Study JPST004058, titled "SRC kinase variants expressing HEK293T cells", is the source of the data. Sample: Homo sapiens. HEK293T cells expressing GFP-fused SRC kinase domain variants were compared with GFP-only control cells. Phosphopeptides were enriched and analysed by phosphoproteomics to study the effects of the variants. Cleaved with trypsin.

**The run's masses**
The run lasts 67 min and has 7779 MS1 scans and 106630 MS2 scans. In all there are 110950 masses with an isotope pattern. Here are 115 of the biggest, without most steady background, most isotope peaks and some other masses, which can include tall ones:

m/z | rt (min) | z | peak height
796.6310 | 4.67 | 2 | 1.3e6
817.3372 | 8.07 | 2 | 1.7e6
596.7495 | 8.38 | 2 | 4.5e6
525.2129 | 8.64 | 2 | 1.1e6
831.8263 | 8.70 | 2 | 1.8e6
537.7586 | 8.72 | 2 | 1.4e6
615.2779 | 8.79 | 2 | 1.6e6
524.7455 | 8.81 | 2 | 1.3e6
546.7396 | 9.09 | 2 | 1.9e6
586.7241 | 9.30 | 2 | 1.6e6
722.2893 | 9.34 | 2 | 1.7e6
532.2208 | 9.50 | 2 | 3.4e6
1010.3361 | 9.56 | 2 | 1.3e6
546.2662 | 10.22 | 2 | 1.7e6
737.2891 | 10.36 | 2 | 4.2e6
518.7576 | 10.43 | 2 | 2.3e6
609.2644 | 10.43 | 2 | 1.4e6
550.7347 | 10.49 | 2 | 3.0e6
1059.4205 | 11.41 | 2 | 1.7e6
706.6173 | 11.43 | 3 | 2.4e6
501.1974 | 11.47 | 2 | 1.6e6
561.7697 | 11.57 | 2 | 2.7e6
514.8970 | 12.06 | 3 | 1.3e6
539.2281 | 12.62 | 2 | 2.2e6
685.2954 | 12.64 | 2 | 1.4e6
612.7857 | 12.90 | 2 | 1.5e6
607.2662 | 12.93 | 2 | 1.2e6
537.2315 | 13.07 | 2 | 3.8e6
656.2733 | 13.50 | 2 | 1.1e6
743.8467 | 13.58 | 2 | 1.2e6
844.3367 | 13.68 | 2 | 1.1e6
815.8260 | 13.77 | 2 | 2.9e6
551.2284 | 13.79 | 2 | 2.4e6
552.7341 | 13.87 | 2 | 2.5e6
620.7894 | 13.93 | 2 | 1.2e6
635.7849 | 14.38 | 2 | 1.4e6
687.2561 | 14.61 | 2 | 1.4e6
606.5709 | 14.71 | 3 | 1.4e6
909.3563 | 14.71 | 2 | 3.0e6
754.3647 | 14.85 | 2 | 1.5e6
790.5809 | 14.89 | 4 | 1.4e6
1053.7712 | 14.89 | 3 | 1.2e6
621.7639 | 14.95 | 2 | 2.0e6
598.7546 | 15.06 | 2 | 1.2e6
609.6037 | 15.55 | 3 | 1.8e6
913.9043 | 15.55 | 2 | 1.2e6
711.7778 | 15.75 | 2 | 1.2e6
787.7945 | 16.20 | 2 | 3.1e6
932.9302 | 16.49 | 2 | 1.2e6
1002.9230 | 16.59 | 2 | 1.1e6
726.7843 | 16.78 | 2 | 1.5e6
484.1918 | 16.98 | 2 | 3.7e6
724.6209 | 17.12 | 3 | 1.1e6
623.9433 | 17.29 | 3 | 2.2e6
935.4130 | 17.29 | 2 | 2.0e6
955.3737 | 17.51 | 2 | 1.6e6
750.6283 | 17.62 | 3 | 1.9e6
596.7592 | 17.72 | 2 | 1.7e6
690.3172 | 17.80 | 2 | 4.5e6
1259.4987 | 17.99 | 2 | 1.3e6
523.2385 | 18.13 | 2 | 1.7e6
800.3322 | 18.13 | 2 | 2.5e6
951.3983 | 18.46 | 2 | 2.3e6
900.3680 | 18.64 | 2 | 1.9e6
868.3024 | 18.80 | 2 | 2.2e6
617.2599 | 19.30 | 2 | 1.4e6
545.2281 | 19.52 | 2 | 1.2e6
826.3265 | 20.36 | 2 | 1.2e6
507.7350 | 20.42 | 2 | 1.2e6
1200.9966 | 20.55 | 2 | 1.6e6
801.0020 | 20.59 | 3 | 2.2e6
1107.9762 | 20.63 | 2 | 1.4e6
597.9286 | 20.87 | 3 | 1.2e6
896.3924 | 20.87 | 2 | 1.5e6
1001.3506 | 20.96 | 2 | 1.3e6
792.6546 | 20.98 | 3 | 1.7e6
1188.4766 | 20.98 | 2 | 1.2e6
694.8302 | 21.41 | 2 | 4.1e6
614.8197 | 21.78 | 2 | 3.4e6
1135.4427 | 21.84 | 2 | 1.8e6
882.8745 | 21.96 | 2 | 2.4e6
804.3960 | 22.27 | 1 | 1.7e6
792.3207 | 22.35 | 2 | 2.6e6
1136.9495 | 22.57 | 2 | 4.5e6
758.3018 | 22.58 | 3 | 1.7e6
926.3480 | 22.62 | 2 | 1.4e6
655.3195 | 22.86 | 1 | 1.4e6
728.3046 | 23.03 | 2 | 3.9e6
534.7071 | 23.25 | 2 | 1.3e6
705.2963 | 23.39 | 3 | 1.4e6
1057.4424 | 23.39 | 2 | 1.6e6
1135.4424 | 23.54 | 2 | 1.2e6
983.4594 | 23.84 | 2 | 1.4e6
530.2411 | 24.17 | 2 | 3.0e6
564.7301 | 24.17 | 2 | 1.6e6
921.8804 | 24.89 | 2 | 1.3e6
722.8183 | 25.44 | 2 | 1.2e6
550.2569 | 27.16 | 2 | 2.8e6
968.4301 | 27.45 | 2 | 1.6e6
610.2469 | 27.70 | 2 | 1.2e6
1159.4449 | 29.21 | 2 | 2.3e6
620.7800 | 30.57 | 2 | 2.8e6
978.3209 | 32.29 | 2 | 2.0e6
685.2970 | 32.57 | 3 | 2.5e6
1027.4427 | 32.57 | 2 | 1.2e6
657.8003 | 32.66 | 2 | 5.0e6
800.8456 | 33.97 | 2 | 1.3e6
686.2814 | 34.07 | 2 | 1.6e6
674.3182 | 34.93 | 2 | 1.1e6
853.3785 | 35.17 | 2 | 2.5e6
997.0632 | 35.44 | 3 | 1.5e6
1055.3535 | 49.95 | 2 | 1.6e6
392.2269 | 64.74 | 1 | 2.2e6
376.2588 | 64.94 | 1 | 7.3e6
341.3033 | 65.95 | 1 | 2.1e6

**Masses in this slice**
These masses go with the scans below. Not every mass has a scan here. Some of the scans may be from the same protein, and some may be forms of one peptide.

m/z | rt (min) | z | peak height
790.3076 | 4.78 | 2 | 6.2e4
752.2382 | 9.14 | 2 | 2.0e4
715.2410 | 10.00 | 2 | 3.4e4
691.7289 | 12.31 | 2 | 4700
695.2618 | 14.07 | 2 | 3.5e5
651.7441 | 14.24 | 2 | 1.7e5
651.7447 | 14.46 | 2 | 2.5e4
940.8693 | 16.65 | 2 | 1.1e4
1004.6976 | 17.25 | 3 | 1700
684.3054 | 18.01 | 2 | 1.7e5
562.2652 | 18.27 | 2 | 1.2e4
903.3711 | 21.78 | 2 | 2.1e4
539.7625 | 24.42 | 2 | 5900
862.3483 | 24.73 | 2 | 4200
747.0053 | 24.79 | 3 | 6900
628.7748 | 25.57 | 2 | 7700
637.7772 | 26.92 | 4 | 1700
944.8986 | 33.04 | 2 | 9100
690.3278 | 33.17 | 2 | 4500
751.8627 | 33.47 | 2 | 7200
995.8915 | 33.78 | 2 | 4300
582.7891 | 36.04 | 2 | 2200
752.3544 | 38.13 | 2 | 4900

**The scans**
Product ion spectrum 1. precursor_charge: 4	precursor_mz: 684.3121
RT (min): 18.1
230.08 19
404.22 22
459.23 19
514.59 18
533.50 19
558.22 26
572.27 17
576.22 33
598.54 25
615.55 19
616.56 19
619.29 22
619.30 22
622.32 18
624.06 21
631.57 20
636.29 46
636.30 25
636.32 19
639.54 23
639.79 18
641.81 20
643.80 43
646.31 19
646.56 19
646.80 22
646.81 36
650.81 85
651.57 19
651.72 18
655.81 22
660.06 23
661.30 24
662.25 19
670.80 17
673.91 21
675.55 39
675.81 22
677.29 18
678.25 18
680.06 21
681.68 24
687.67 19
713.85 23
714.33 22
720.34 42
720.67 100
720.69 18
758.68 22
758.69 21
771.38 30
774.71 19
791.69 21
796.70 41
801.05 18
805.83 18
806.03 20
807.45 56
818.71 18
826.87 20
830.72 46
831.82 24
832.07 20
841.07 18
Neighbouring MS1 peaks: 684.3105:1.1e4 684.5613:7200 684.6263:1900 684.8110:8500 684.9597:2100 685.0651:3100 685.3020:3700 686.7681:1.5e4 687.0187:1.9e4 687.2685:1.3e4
Matches:
- GSTTNDPPKQS(ph)PGSTS(ph)PKPPHTLSR: 0.45
- GSTTNDPPKQS(ph)PGS(ph)TSPKPPHTLSR: 0.15
- GSTTNDPPKQS(ph)PGST(ph)SPKPPHTLSR: 0.10
- GSTTNDPPKQSPGST(ph)S(ph)PKPPHTLSR: 0.10
- something else: 0.20
Protein: Ribosomal RNA-processing protein 8 (RRP8, O43159), if the peptide is right
Peaks accounted for (first sequence): 807.45 y7; 404.22 y7++; 650.81 y11++; 771.38 y14++; 514.59 y14+++; 720.34 y19+++; 758.69 y20+++; 796.70 y21+++; 576.22 b6; 641.81 y11-H2O++; 713.85 y13-H2O++; 714.33 y13-NH3++; 558.22 b6-H2O; 680.06 prec-NH3++++; 720.67 y19+++ M+1

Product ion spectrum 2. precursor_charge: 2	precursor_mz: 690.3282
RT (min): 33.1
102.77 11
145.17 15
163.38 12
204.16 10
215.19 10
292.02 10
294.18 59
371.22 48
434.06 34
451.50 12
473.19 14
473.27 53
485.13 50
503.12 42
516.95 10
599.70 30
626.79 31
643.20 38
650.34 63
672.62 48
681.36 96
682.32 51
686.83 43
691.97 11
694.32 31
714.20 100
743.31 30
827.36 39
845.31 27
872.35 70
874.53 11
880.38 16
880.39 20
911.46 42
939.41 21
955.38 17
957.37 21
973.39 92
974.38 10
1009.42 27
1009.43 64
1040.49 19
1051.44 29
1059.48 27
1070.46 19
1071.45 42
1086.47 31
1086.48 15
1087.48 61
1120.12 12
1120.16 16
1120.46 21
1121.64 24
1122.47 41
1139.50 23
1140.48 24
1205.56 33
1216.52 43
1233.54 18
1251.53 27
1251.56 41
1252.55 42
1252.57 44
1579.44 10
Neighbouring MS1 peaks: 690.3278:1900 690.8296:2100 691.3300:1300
Matches:
- KLEEY(ph)ETLFK: 0.99
Protein: Disabled homolog 2-interacting protein (DAB2IP, Q5VWQ8)
Peaks accounted for: 294.18 y2; 880.39 y6; 1009.43 y7; 1251.56 y9; 743.31 b5; 872.35 b6; 973.39 b7; 1086.47 b8; 1233.54 b9; 1120.46 y8-H2O; 955.38 b7-H2O; 1216.52 b9-NH3; 1205.56 a9; 1252.57 y9 M+1

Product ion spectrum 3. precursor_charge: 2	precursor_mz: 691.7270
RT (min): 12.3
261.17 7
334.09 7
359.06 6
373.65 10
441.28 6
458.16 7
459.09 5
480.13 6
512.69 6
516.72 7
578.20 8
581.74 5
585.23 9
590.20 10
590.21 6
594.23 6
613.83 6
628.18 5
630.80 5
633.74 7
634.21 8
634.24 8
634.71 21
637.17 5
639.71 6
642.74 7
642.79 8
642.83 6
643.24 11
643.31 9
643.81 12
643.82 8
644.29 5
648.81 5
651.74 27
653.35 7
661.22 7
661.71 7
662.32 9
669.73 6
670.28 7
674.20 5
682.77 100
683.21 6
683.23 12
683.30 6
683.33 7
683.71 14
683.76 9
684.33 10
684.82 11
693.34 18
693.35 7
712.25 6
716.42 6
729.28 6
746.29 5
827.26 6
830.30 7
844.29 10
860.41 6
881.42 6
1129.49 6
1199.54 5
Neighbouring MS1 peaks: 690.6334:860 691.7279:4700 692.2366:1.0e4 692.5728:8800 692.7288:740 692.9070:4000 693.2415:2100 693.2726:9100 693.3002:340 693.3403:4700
Matches:
- DY(ph)YDRGY(ph)DR: 0.80
- DYY(ph)DRGY(ph)DR: 0.05
Protein: Transformer-2 protein homolog beta (TRA2B, P62995)
Peaks accounted for (first sequence): 590.20 y4; 746.29 y5; 373.65 y5++; 634.21 y8++; 359.06 b2; 637.17 b4; 729.28 y5-NH3; 844.29 y6-NH3; 642.74 prec-H3PO4++; 683.21 prec-NH3++

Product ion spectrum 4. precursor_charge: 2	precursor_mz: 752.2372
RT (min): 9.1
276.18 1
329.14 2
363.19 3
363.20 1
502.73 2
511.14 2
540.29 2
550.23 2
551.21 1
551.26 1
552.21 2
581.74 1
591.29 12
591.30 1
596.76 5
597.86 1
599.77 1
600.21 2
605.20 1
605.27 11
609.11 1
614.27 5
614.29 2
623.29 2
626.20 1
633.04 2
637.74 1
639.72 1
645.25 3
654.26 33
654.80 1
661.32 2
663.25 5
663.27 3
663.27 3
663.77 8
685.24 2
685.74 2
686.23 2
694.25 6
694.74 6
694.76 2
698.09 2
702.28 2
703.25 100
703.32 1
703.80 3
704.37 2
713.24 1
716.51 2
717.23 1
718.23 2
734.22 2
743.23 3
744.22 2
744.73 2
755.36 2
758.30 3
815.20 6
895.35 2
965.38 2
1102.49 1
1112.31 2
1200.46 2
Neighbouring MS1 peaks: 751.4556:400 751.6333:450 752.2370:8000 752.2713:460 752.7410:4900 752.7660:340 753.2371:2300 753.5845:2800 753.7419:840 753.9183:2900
Matches:
- HS(ph)HS(ph)HS(ph)PMSTR: 0.55
- something else: 0.45
Protein: Transformer-2 protein homolog beta (TRA2B, P62995), if the peptide is right
Peaks accounted for: 363.20 y3; 591.29 y5; 758.30 y6; 895.35 y7; 600.21 y9++; 609.11 b4; 551.21 y9-H3PO4++; 511.14 b4-H3PO4; 815.20 b6-H3PO4; 703.25 prec-H3PO4++; 743.23 prec-H2O++

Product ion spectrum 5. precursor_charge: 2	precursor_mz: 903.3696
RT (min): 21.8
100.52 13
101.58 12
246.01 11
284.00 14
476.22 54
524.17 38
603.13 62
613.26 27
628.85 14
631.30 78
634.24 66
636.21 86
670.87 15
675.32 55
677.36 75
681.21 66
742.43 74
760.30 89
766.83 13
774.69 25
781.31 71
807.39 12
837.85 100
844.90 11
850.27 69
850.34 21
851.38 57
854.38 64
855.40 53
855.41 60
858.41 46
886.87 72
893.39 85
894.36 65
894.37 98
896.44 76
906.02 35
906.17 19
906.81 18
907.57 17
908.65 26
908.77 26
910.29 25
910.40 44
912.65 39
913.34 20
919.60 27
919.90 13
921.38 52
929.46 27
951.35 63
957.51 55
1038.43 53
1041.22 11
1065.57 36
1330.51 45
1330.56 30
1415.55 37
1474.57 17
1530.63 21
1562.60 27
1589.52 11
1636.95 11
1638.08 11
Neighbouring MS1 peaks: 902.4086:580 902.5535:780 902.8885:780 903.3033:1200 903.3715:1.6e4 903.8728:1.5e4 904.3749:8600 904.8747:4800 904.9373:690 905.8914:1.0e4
Matches:
- MISSGHELTTDY(ph)DEK: 0.99
Protein: Ubiquitin carboxyl-terminal hydrolase 34 (USP34, Q70CQ2)
Peaks accounted for: 850.27 y6; 951.35 y7; 1330.51 y10; 1474.57 y12; 781.31 y13++; 837.85 y14++; 476.22 b5; 613.26 b6; 855.41 b8; 1415.55 b12; 854.38 prec-H3PO4++; 894.37 prec-H2O++; 603.13 int DY(ph)DE

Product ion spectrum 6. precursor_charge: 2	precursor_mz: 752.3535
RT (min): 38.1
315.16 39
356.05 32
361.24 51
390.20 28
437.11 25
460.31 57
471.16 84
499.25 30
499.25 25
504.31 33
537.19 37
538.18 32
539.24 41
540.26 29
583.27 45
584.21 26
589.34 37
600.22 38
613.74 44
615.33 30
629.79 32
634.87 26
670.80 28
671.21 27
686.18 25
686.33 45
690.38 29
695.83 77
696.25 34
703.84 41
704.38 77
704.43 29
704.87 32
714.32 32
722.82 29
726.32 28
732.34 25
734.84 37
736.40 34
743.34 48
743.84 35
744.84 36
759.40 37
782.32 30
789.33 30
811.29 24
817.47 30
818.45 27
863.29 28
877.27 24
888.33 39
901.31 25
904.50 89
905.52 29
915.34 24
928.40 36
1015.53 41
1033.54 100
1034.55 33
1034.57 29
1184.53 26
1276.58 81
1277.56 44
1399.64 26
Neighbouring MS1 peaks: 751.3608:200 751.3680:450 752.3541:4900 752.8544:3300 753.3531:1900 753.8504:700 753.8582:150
Matches:
- NIY(ph)ESLDEVTIK: 0.99
Protein: Ubiquitin carboxyl-terminal hydrolase 34 (USP34, Q70CQ2)
Peaks accounted for: 361.24 y3; 460.31 y4; 704.38 y6; 817.47 y7; 904.50 y8; 1033.54 y9; 1276.58 y10; 471.16 b3; 600.22 b4; 915.34 b7; 1015.53 y9-H2O; 629.79 y10-H2O++; 686.33 y11-H2O++; 782.32 b6-H2O; 743.34 prec-H2O++; 743.84 prec-NH3++

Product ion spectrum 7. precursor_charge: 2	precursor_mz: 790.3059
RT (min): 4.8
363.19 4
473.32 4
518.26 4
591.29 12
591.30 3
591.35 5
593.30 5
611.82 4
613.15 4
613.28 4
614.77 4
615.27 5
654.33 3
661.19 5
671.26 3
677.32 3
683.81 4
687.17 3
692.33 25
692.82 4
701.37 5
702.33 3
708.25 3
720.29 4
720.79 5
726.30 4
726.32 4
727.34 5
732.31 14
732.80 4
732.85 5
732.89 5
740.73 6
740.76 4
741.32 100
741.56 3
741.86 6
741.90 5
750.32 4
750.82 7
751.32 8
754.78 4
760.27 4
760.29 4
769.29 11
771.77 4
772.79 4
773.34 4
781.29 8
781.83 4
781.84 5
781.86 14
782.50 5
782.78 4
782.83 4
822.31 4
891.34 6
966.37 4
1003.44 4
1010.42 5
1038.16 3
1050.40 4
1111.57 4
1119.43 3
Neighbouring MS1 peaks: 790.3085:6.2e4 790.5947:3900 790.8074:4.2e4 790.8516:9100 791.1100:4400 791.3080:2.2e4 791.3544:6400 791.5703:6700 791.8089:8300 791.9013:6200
Matches:
- RHSHS(ph)HS(ph)PMSTR: 0.65
- RHS(ph)HSHS(ph)PMSTR: 0.25
Protein: Transformer-2 protein homolog beta (TRA2B, P62995)
Peaks accounted for (first sequence): 591.29 y5; 518.26 b4; 822.31 b6; 363.19 b3-H2O; 891.34 b7-H3PO4; 1119.43 b9-H3PO4; 741.32 prec-H3PO4++; 781.29 prec-H2O++

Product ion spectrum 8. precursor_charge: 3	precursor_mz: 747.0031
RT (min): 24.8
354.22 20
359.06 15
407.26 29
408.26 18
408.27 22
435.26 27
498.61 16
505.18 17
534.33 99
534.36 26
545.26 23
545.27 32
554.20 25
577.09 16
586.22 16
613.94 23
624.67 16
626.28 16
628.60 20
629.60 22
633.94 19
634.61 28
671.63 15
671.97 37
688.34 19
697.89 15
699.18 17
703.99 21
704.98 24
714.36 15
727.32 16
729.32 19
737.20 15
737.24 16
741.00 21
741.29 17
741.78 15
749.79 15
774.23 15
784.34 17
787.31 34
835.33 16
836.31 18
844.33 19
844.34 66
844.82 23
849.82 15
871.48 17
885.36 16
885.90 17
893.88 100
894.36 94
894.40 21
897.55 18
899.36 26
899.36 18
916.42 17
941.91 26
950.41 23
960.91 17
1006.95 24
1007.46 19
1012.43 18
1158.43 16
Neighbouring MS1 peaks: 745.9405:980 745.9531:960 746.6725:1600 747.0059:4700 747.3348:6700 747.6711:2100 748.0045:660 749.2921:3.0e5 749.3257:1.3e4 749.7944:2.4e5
Matches:
- EPIIVNGQETY(ph)DSPASHSSK: 0.85
- EPIIVNGQETYDS(ph)PASHSSK: 0.05
Protein: Membrane-associated guanylate kinase, WW and PDZ domain-containing protein 1 (MAGI1, Q96QZ7)
Peaks accounted for (first sequence): 545.26 y5; 1158.43 y10; 787.31 y14++; 844.34 y15++; 893.88 y16++; 950.41 y17++; 633.94 y17+++; 1006.95 y18++; 671.63 y18+++; 703.99 y19+++; 749.79 y13-H2O++; 835.33 y15-H2O++; 885.36 y16-NH3++; 941.91 y17-NH3++; 435.26 b4-H2O; 534.33 b5-H2O; 741.00 prec-H2O+++

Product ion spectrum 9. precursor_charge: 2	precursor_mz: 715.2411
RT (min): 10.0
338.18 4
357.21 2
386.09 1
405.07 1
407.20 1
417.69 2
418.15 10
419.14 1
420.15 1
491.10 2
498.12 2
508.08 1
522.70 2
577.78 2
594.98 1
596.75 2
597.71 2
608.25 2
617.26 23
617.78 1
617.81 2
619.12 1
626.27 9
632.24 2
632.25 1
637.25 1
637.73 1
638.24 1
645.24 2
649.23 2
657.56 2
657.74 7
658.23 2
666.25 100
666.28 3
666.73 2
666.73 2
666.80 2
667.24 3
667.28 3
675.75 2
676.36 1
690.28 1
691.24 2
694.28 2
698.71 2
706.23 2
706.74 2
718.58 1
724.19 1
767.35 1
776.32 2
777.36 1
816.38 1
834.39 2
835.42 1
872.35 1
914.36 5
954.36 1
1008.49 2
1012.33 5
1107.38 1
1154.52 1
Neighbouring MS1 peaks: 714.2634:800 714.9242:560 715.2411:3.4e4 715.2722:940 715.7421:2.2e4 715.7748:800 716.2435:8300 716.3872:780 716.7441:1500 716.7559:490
Matches: unassigned

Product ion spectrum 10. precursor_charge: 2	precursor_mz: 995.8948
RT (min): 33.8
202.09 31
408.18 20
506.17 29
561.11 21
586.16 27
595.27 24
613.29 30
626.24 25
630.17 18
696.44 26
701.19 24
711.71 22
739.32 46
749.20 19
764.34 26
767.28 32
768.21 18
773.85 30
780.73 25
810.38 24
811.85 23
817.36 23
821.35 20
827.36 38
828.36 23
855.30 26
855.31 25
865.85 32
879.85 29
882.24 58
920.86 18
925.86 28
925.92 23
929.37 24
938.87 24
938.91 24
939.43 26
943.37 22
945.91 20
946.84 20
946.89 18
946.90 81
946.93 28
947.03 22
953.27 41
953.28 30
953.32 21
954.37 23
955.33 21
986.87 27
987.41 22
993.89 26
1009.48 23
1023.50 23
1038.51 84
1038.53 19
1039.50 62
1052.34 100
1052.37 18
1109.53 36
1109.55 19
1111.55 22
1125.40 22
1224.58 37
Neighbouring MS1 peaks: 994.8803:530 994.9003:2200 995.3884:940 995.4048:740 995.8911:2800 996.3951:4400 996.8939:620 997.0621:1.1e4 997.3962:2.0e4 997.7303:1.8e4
Matches:
- HPC(cam)SLGSSLVADYS(ph)DSES: 0.40
- HPC(cam)SLGSSLVADYSDS(ph)ES: 0.25
- HPC(cam)SLGSSLVADY(ph)SDSES: 0.20
- something else: 0.15
Protein: Probable splicing factor YJU2B (YJU2B, P13994)
Peaks accounted for (first sequence): 882.24 y7; 953.28 y8; 1052.34 y9; 595.27 b5; 739.32 b7; 939.43 b9; 1038.51 b10; 1109.55 b11; 1224.58 b12; 943.37 b17++; 506.17 y5-H3PO4; 749.20 y6-H2O; 855.30 y8-H3PO4; 954.37 y9-H3PO4; 946.90 prec-H3PO4++; 986.87 prec-H2O++

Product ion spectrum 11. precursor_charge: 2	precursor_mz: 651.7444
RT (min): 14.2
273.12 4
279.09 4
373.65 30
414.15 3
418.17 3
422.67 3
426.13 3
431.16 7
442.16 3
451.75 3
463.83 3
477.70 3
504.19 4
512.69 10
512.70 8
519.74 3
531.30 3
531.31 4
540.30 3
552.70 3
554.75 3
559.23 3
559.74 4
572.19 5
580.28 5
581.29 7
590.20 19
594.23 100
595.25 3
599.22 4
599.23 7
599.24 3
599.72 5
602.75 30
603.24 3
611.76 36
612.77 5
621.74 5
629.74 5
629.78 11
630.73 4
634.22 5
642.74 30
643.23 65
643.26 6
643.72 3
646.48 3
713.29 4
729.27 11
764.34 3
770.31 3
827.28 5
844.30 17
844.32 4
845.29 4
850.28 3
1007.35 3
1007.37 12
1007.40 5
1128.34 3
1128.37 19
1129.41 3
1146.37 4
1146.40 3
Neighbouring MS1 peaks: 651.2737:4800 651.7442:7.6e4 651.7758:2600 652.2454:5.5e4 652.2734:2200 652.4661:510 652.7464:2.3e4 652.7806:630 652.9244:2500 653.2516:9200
Matches:
- DYYDRGY(ph)DR: 0.99
Protein: Transformer-2 protein homolog beta (TRA2B, P62995)
Peaks accounted for: 590.20 y4; 373.65 y5++; 431.16 y6++; 512.70 y7++; 594.23 y8++; 442.16 b3; 713.29 b5; 770.31 b6; 1128.37 b8; 273.12 y2-NH3; 572.19 y4-H2O; 729.27 y5-NH3; 844.30 y6-NH3; 1007.37 y7-NH3; 504.19 y7-NH3++; 602.75 prec-H3PO4++; 642.74 prec-H2O++; 643.23 prec-NH3++

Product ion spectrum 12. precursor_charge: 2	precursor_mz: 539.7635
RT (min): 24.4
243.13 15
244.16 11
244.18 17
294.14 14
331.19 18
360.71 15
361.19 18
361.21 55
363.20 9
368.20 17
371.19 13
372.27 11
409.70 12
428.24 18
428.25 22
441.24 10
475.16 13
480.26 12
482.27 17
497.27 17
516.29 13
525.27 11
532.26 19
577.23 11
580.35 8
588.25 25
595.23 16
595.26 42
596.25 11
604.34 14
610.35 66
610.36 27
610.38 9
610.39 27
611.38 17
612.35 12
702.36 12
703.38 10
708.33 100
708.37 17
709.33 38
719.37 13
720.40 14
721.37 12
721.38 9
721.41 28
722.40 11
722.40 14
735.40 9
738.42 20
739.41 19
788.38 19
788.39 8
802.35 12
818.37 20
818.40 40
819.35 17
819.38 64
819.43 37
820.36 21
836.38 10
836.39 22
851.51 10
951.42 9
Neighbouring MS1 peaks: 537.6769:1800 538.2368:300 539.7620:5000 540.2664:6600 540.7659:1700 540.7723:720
Matches:
- EIQIS(ph)PSPK: 0.99
Protein: F-BAR and double SH3 domains protein 2 (FCHSD2, O94868)
Peaks accounted for: 244.16 y2; 331.19 y3; 428.25 y4; 595.26 y5; 708.33 y6; 836.39 y7; 243.13 b2; 371.19 b3; 497.27 y5-H3PO4; 577.23 y5-H2O; 610.35 y6-H3PO4; 738.42 y7-H3PO4; 818.37 y7-H2O; 819.35 y7-NH3; 409.70 y7-H2O++; 851.51 y8-H3PO4

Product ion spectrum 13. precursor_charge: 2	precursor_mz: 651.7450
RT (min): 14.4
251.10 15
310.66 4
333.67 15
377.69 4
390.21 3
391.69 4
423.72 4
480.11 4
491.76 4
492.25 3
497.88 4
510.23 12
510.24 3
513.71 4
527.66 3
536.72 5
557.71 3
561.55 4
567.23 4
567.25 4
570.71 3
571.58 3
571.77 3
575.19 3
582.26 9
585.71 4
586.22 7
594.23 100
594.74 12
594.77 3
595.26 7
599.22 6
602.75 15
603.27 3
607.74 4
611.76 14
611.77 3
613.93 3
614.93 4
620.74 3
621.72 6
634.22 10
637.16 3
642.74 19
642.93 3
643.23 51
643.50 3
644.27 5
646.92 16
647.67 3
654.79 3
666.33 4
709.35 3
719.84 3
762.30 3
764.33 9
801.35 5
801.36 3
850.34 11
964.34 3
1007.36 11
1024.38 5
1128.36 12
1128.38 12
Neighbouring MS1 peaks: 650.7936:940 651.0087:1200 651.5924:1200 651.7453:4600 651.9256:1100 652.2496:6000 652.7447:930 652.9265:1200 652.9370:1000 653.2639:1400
Matches:
- DYY(ph)DRGYDR: 0.95
Protein: Transformer-2 protein homolog beta (TRA2B, P62995)
Peaks accounted for: 510.23 y4; 666.33 y5; 333.67 y5++; 1024.38 y7; 594.23 y8++; 637.16 b4; 1128.36 b8; 764.33 y6-NH3; 1007.36 y7-NH3; 585.71 y8-NH3++; 251.10 a2; 602.75 prec-H3PO4++; 642.74 prec-H2O++; 643.23 prec-NH3++

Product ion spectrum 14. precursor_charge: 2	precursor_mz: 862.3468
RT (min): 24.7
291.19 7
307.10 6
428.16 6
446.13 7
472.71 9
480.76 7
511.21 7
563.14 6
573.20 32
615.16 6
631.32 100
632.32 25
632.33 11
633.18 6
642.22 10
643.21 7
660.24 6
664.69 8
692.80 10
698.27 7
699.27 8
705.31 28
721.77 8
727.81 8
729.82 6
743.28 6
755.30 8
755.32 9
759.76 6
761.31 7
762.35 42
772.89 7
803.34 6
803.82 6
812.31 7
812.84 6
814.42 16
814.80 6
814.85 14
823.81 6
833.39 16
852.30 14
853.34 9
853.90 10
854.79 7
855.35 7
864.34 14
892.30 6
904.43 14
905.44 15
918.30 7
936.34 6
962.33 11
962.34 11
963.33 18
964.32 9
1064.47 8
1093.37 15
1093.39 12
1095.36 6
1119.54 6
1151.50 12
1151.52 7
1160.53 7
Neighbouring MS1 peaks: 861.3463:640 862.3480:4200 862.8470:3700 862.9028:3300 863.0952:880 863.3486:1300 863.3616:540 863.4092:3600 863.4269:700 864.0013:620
Matches:
- DTLY(ph)SC(cam)AAMPNSASR: 0.90
Protein: Dedicator of cytokinesis protein 11 (DOCK11, Q5JSL3)
Peaks accounted for: 631.32 y6; 762.35 y7; 833.39 y8; 904.43 y9; 1064.47 y10; 1151.50 y11; 573.20 b4; 660.24 b5; 962.33 b8; 1093.37 b9; 642.22 b5-H2O; 853.34 prec-H2O++; 905.44 y9 M+1

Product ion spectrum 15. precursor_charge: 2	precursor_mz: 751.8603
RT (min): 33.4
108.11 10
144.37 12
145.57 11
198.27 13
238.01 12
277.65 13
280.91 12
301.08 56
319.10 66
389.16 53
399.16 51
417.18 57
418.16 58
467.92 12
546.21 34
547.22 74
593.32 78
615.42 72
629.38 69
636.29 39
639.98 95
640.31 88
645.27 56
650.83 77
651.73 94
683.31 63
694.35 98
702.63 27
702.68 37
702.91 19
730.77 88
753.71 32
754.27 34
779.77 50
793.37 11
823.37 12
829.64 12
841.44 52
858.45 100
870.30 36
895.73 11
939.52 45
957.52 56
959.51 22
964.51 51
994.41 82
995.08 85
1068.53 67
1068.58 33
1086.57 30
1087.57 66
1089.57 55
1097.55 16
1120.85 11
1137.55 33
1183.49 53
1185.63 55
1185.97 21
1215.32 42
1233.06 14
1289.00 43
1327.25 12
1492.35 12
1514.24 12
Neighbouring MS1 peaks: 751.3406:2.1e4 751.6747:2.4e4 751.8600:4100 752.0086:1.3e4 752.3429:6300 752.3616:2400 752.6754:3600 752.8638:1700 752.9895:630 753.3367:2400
Matches:
- DSDVEVY(ph)NIIKK: 0.99
Protein: Serine hydroxymethyltransferase, cytosolic (SHMT1, P34896)
Peaks accounted for: 615.42 y5; 858.45 y6; 957.52 y7; 1086.57 y8; 1185.63 y9; 593.32 y9++; 650.83 y10++; 694.35 y11++; 546.21 b5; 645.27 b6; 1068.53 y8-H2O; 870.30 b7-H2O

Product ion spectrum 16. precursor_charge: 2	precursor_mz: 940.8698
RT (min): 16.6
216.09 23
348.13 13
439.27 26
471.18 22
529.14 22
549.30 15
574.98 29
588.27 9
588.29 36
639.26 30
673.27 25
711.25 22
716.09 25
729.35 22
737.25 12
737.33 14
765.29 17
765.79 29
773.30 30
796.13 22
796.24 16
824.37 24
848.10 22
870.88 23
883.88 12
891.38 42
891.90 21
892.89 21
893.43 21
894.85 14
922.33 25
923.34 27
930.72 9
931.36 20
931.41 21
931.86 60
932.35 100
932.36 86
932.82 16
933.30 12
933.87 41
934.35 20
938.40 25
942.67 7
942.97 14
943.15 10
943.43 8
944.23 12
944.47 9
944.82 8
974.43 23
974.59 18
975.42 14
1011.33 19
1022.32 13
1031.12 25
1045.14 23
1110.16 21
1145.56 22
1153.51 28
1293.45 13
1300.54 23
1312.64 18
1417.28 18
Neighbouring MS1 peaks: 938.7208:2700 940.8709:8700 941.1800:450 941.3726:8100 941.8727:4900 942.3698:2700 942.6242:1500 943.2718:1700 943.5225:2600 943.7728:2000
Matches:
- GYDRGY(ph)DDRDYYSR: 0.80
- GY(ph)DRGYDDRDYYSR: 0.10
Protein: Transformer-2 protein homolog beta (TRA2B, P62995)
Peaks accounted for (first sequence): 588.27 y4; 974.43 y7; 773.30 y11++; 1022.32 b8; 1293.45 b10; 931.86 prec-H2O++; 932.35 prec-NH3++; 932.36 prec-H2O++ M+1

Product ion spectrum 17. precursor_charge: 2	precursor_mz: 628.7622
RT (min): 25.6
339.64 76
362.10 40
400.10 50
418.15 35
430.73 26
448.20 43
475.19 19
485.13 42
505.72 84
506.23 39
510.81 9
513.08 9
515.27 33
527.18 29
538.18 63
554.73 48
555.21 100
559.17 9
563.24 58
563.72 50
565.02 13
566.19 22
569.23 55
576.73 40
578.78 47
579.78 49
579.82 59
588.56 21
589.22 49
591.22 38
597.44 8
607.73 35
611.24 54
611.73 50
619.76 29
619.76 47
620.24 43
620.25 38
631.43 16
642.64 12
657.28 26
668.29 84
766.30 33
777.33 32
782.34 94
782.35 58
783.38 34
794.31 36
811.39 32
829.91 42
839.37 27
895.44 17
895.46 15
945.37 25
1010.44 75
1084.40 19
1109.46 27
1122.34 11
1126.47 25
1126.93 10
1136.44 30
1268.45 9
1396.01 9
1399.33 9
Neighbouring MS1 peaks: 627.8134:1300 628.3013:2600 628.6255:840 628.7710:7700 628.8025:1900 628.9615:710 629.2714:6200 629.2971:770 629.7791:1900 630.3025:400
Matches:
- MDDLNLHY(ph)R: 0.99
Protein: SPRY domain-containing protein 3 (SPRYD3, Q8NCJ5)
Peaks accounted for: 418.15 y2; 555.21 y3; 668.29 y4; 782.34 y5; 448.20 y6++; 1010.44 y7; 505.72 y7++; 563.24 y8++; 362.10 b3; 475.19 b4; 589.22 b5; 839.37 b7; 538.18 y3-NH3; 554.73 y8-NH3++; 579.78 prec-H3PO4++; 619.76 prec-H2O++; 620.25 prec-NH3++

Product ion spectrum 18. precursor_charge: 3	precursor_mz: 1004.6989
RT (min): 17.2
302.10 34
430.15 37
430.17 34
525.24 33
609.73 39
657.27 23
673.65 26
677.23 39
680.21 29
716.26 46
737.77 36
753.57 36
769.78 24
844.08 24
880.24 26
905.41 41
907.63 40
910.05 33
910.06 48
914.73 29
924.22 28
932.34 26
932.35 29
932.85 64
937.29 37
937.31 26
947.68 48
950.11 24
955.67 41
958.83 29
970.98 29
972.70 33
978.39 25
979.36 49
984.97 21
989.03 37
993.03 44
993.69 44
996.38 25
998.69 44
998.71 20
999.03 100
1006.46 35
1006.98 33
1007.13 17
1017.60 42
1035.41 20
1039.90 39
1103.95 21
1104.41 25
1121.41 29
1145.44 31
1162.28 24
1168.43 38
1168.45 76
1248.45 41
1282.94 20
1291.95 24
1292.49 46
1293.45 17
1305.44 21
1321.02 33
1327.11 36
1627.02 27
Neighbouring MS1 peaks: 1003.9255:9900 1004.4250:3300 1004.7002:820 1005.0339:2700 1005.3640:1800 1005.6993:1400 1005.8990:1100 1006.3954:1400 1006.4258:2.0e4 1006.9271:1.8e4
Matches:
- GDEQSC(cam)EEDVSSDTC(cam)PKEEDT(ph)EEEK: 0.60
- GDEQSC(cam)EEDVSSDT(ph)C(cam)PKEEDTEEEK: 0.10
- GDEQSC(cam)EEDVS(ph)SDTC(cam)PKEEDTEEEK: 0.10
- GDEQSC(cam)EEDVSS(ph)DTC(cam)PKEEDTEEEK: 0.10
Protein: BLOC-2 complex member HPS5 (HPS5, Q9UPZ3)
Peaks accounted for (first sequence): 657.27 y10++; 932.34 y15++; 1168.43 y19++; 1248.45 y20++; 1291.95 y21++; 302.10 b3; 430.15 b4; 677.23 b6; 1282.94 y21-H2O++; 1305.44 b12-H2O; 998.69 prec-H2O+++; 999.03 prec-NH3+++

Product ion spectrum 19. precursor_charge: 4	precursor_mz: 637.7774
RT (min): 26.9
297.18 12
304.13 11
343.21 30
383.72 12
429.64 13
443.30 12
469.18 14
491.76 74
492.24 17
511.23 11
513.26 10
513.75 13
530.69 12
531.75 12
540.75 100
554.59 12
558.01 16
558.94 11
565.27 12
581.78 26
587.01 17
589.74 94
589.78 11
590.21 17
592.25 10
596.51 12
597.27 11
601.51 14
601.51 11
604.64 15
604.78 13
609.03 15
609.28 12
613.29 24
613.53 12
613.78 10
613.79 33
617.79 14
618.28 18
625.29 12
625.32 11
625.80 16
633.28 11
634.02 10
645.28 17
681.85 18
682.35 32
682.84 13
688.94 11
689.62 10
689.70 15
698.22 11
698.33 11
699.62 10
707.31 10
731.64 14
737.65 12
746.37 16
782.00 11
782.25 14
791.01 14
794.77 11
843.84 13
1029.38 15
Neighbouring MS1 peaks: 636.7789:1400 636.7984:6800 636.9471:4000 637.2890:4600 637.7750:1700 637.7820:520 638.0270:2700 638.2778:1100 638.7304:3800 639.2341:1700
Matches:
- FGHSS(ph)FDQAEISHSESEHLPAR: 0.55
- FGHS(ph)SFDQAEISHSESEHLPAR: 0.45
Protein: Large subunit GTPase 1 homolog (LSG1, Q9H089)
Peaks accounted for (first sequence): 343.21 y3; 297.18 y5++; 513.26 y9++; 581.78 y10++; 625.29 y11++; 681.85 y12++; 746.37 y13++; 707.31 y18+++; 782.00 y20+++; 429.64 b7++; 645.28 b6-H3PO4; 613.29 prec-H3PO4++++; 633.28 prec-H2O++++; 613.53 prec-H3PO4++++ M+1; 613.79 prec-H3PO4++++ M+2; 625.80 y11++ M+1

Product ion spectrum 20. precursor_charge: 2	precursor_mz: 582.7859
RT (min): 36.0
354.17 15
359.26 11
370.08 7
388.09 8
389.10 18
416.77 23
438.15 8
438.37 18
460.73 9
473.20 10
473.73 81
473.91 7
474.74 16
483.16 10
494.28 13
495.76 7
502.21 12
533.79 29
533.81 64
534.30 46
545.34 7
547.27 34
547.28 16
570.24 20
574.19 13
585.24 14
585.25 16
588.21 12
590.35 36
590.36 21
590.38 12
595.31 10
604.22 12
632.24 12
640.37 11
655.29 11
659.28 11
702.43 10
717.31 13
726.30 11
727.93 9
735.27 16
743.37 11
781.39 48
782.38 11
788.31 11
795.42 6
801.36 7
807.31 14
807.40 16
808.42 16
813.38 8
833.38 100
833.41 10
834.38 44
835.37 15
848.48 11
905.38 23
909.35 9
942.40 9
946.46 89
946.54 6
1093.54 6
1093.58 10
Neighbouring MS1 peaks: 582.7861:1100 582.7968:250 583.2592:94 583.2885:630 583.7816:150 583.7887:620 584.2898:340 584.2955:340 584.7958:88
Matches:
- AFIY(ph)GSSLVK: 0.90
Protein: Zinc finger protein 331 (ZNF331, Q9NQX6)
Peaks accounted for: 359.26 y3; 590.35 y6; 833.38 y7; 946.46 y8; 473.73 y8++; 1093.54 y9; 547.27 y9++; 632.24 b5; 788.31 b7-H2O; 533.81 prec-H3PO4++

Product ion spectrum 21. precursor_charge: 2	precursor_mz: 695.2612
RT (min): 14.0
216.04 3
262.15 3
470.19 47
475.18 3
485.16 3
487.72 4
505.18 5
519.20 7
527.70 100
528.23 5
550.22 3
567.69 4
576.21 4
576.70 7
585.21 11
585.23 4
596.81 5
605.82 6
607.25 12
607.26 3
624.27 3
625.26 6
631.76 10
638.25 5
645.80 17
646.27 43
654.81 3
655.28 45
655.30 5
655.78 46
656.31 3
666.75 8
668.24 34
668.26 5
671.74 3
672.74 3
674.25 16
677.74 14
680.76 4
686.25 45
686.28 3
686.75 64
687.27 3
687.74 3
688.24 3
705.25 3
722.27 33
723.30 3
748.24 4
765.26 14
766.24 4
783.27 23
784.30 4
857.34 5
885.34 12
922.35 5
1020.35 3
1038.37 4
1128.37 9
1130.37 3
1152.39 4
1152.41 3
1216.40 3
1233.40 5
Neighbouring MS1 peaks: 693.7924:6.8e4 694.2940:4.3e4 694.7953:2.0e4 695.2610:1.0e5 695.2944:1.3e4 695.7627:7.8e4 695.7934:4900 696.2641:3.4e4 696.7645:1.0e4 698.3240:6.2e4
Matches:
- GYDDRDYY(ph)SR: 0.99
Protein: Transformer-2 protein homolog beta (TRA2B, P62995)
Peaks accounted for: 505.18 y3; 668.24 y4; 783.27 y5; 470.19 y6++; 527.70 y7++; 585.21 y8++; 666.75 y9++; 607.25 b5; 722.27 b6; 885.34 b7; 1128.37 b8; 765.26 y5-H2O; 766.24 y5-NH3; 922.35 y6-NH3; 1152.39 y8-NH3; 576.21 y8-H2O++; 576.70 y8-NH3++; 705.25 b6-NH3; 857.34 a7; 646.27 prec-H3PO4++; 686.25 prec-H2O++; 686.75 prec-NH3++; 550.22 int YDDR; 216.04 imm Y(ph)

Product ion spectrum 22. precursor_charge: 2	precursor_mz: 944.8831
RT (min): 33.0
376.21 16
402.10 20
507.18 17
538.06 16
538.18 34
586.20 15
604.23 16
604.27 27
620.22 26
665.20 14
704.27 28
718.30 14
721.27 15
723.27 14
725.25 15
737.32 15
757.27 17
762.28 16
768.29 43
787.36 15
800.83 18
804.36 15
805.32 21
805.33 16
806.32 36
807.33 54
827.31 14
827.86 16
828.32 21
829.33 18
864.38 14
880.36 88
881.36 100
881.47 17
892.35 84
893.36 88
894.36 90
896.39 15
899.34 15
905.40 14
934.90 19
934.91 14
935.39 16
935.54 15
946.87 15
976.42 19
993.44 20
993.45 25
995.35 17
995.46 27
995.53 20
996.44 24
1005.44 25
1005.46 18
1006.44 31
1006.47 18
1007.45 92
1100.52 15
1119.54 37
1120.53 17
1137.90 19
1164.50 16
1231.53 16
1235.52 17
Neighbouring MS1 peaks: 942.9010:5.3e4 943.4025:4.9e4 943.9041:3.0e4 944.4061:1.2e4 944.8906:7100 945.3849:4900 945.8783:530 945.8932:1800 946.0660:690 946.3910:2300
Matches:
- S(ph)FLHGNY(ph)EELYSAAK: 0.30
- S(ph)FLHGNYEELY(ph)SAAK: 0.25
- something else: 0.45
Protein: Zinc finger protein 432 (ZNF432, O94892), if the peptide is right
Peaks accounted for (first sequence): 376.21 y4; 757.27 b11++; 604.23 b5-H2O; 827.31 b13-H2O++

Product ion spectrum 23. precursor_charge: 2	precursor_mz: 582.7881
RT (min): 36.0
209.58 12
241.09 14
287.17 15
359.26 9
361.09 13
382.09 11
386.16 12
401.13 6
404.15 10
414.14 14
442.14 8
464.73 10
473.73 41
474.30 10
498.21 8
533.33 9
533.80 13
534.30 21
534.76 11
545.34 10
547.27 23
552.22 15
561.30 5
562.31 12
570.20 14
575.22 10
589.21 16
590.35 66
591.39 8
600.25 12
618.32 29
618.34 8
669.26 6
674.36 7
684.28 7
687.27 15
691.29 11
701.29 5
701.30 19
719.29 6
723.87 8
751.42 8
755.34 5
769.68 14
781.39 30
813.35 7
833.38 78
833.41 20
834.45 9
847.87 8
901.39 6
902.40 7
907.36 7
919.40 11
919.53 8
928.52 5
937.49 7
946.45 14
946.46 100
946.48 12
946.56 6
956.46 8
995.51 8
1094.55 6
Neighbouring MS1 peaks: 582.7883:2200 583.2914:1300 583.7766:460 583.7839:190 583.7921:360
The same precursor as scan 20 and at about the same time. The peaks in common include that scan's y3, y6, y7, y8, y8++ and y9++.
Matches:
- AFIY(ph)GSSLVK: 0.99
Protein: Zinc finger protein 331 (ZNF331, Q9NQX6)
Peaks accounted for: 359.26 y3; 533.33 y5; 590.35 y6; 833.38 y7; 946.46 y8; 473.73 y8++; 547.27 y9++; 575.22 b4; 719.29 b6; 919.40 b8; 464.73 y8-H2O++; 901.39 b8-H2O; 533.80 prec-H3PO4++; 414.14 int IY(ph)G

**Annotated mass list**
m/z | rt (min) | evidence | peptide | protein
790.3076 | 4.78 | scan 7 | RHSHS(ph)HS(ph)PMSTR (site uncertain) | TRA2B
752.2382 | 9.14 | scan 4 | HS(ph)HS(ph)HS(ph)PMSTR (uncertain) | TRA2B, if the peptide is right
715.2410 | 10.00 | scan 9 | unknown | -
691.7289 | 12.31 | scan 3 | DY(ph)YDRGY(ph)DR (site uncertain) | TRA2B
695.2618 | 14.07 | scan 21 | GYDDRDYY(ph)SR | TRA2B
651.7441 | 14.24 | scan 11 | DYYDRGY(ph)DR | TRA2B
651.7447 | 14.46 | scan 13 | DYY(ph)DRGYDR | TRA2B
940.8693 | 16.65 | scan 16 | GYDRGY(ph)DDRDYYSR (site uncertain) | TRA2B
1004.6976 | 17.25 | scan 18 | GDEQSC(cam)EEDVSSDTC(cam)PKEEDT(ph)EEEK (site uncertain) | HPS5
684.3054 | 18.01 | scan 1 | GSTTNDPPKQS(ph)PGSTS(ph)PKPPHTLSR (only a guess) | RRP8, if the peptide is right
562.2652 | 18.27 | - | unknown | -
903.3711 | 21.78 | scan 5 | MISSGHELTTDY(ph)DEK | USP34
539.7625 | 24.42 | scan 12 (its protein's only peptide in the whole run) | EIQIS(ph)PSPK | FCHSD2 (rests on one peptide)
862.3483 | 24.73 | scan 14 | DTLY(ph)SC(cam)AAMPNSASR | DOCK11
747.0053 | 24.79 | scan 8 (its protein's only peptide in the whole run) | EPIIVNGQETY(ph)DSPASHSSK (site uncertain) | MAGI1 (rests on one peptide)
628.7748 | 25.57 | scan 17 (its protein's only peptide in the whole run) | MDDLNLHY(ph)R | SPRYD3 (rests on one peptide)
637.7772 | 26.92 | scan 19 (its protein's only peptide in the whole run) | FGHSS(ph)FDQAEISHSESEHLPAR (site uncertain) | LSG1 (rests on one peptide)
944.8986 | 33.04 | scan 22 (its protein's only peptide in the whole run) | S(ph)FLHGNY(ph)EELYSAAK (only a guess) | ZNF432, if the peptide is right (rests on one peptide)
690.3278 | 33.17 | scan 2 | KLEEY(ph)ETLFK | DAB2IP
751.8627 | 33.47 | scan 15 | DSDVEVY(ph)NIIKK | SHMT1
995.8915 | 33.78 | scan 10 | HPC(cam)SLGSSLVADYS(ph)DSES (site uncertain) | YJU2B
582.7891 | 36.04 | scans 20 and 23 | AFIY(ph)GSSLVK | ZNF331
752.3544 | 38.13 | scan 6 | NIY(ph)ESLDEVTIK | USP34

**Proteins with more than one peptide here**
- Scans 3, 7, 11, 13, 16 and 21: 4 peptides of Transformer-2 protein homolog beta (TRA2B, P62995). These scans cover residues 93-104 and 220-238 of its 288 residues. Scan 4 may belong here too.
- Scans 5 and 6: 2 peptides of Ubiquitin carboxyl-terminal hydrolase 34 (USP34, Q70CQ2). These scans cover residues 1281-1295 and 2040-2051 of its 3546 residues.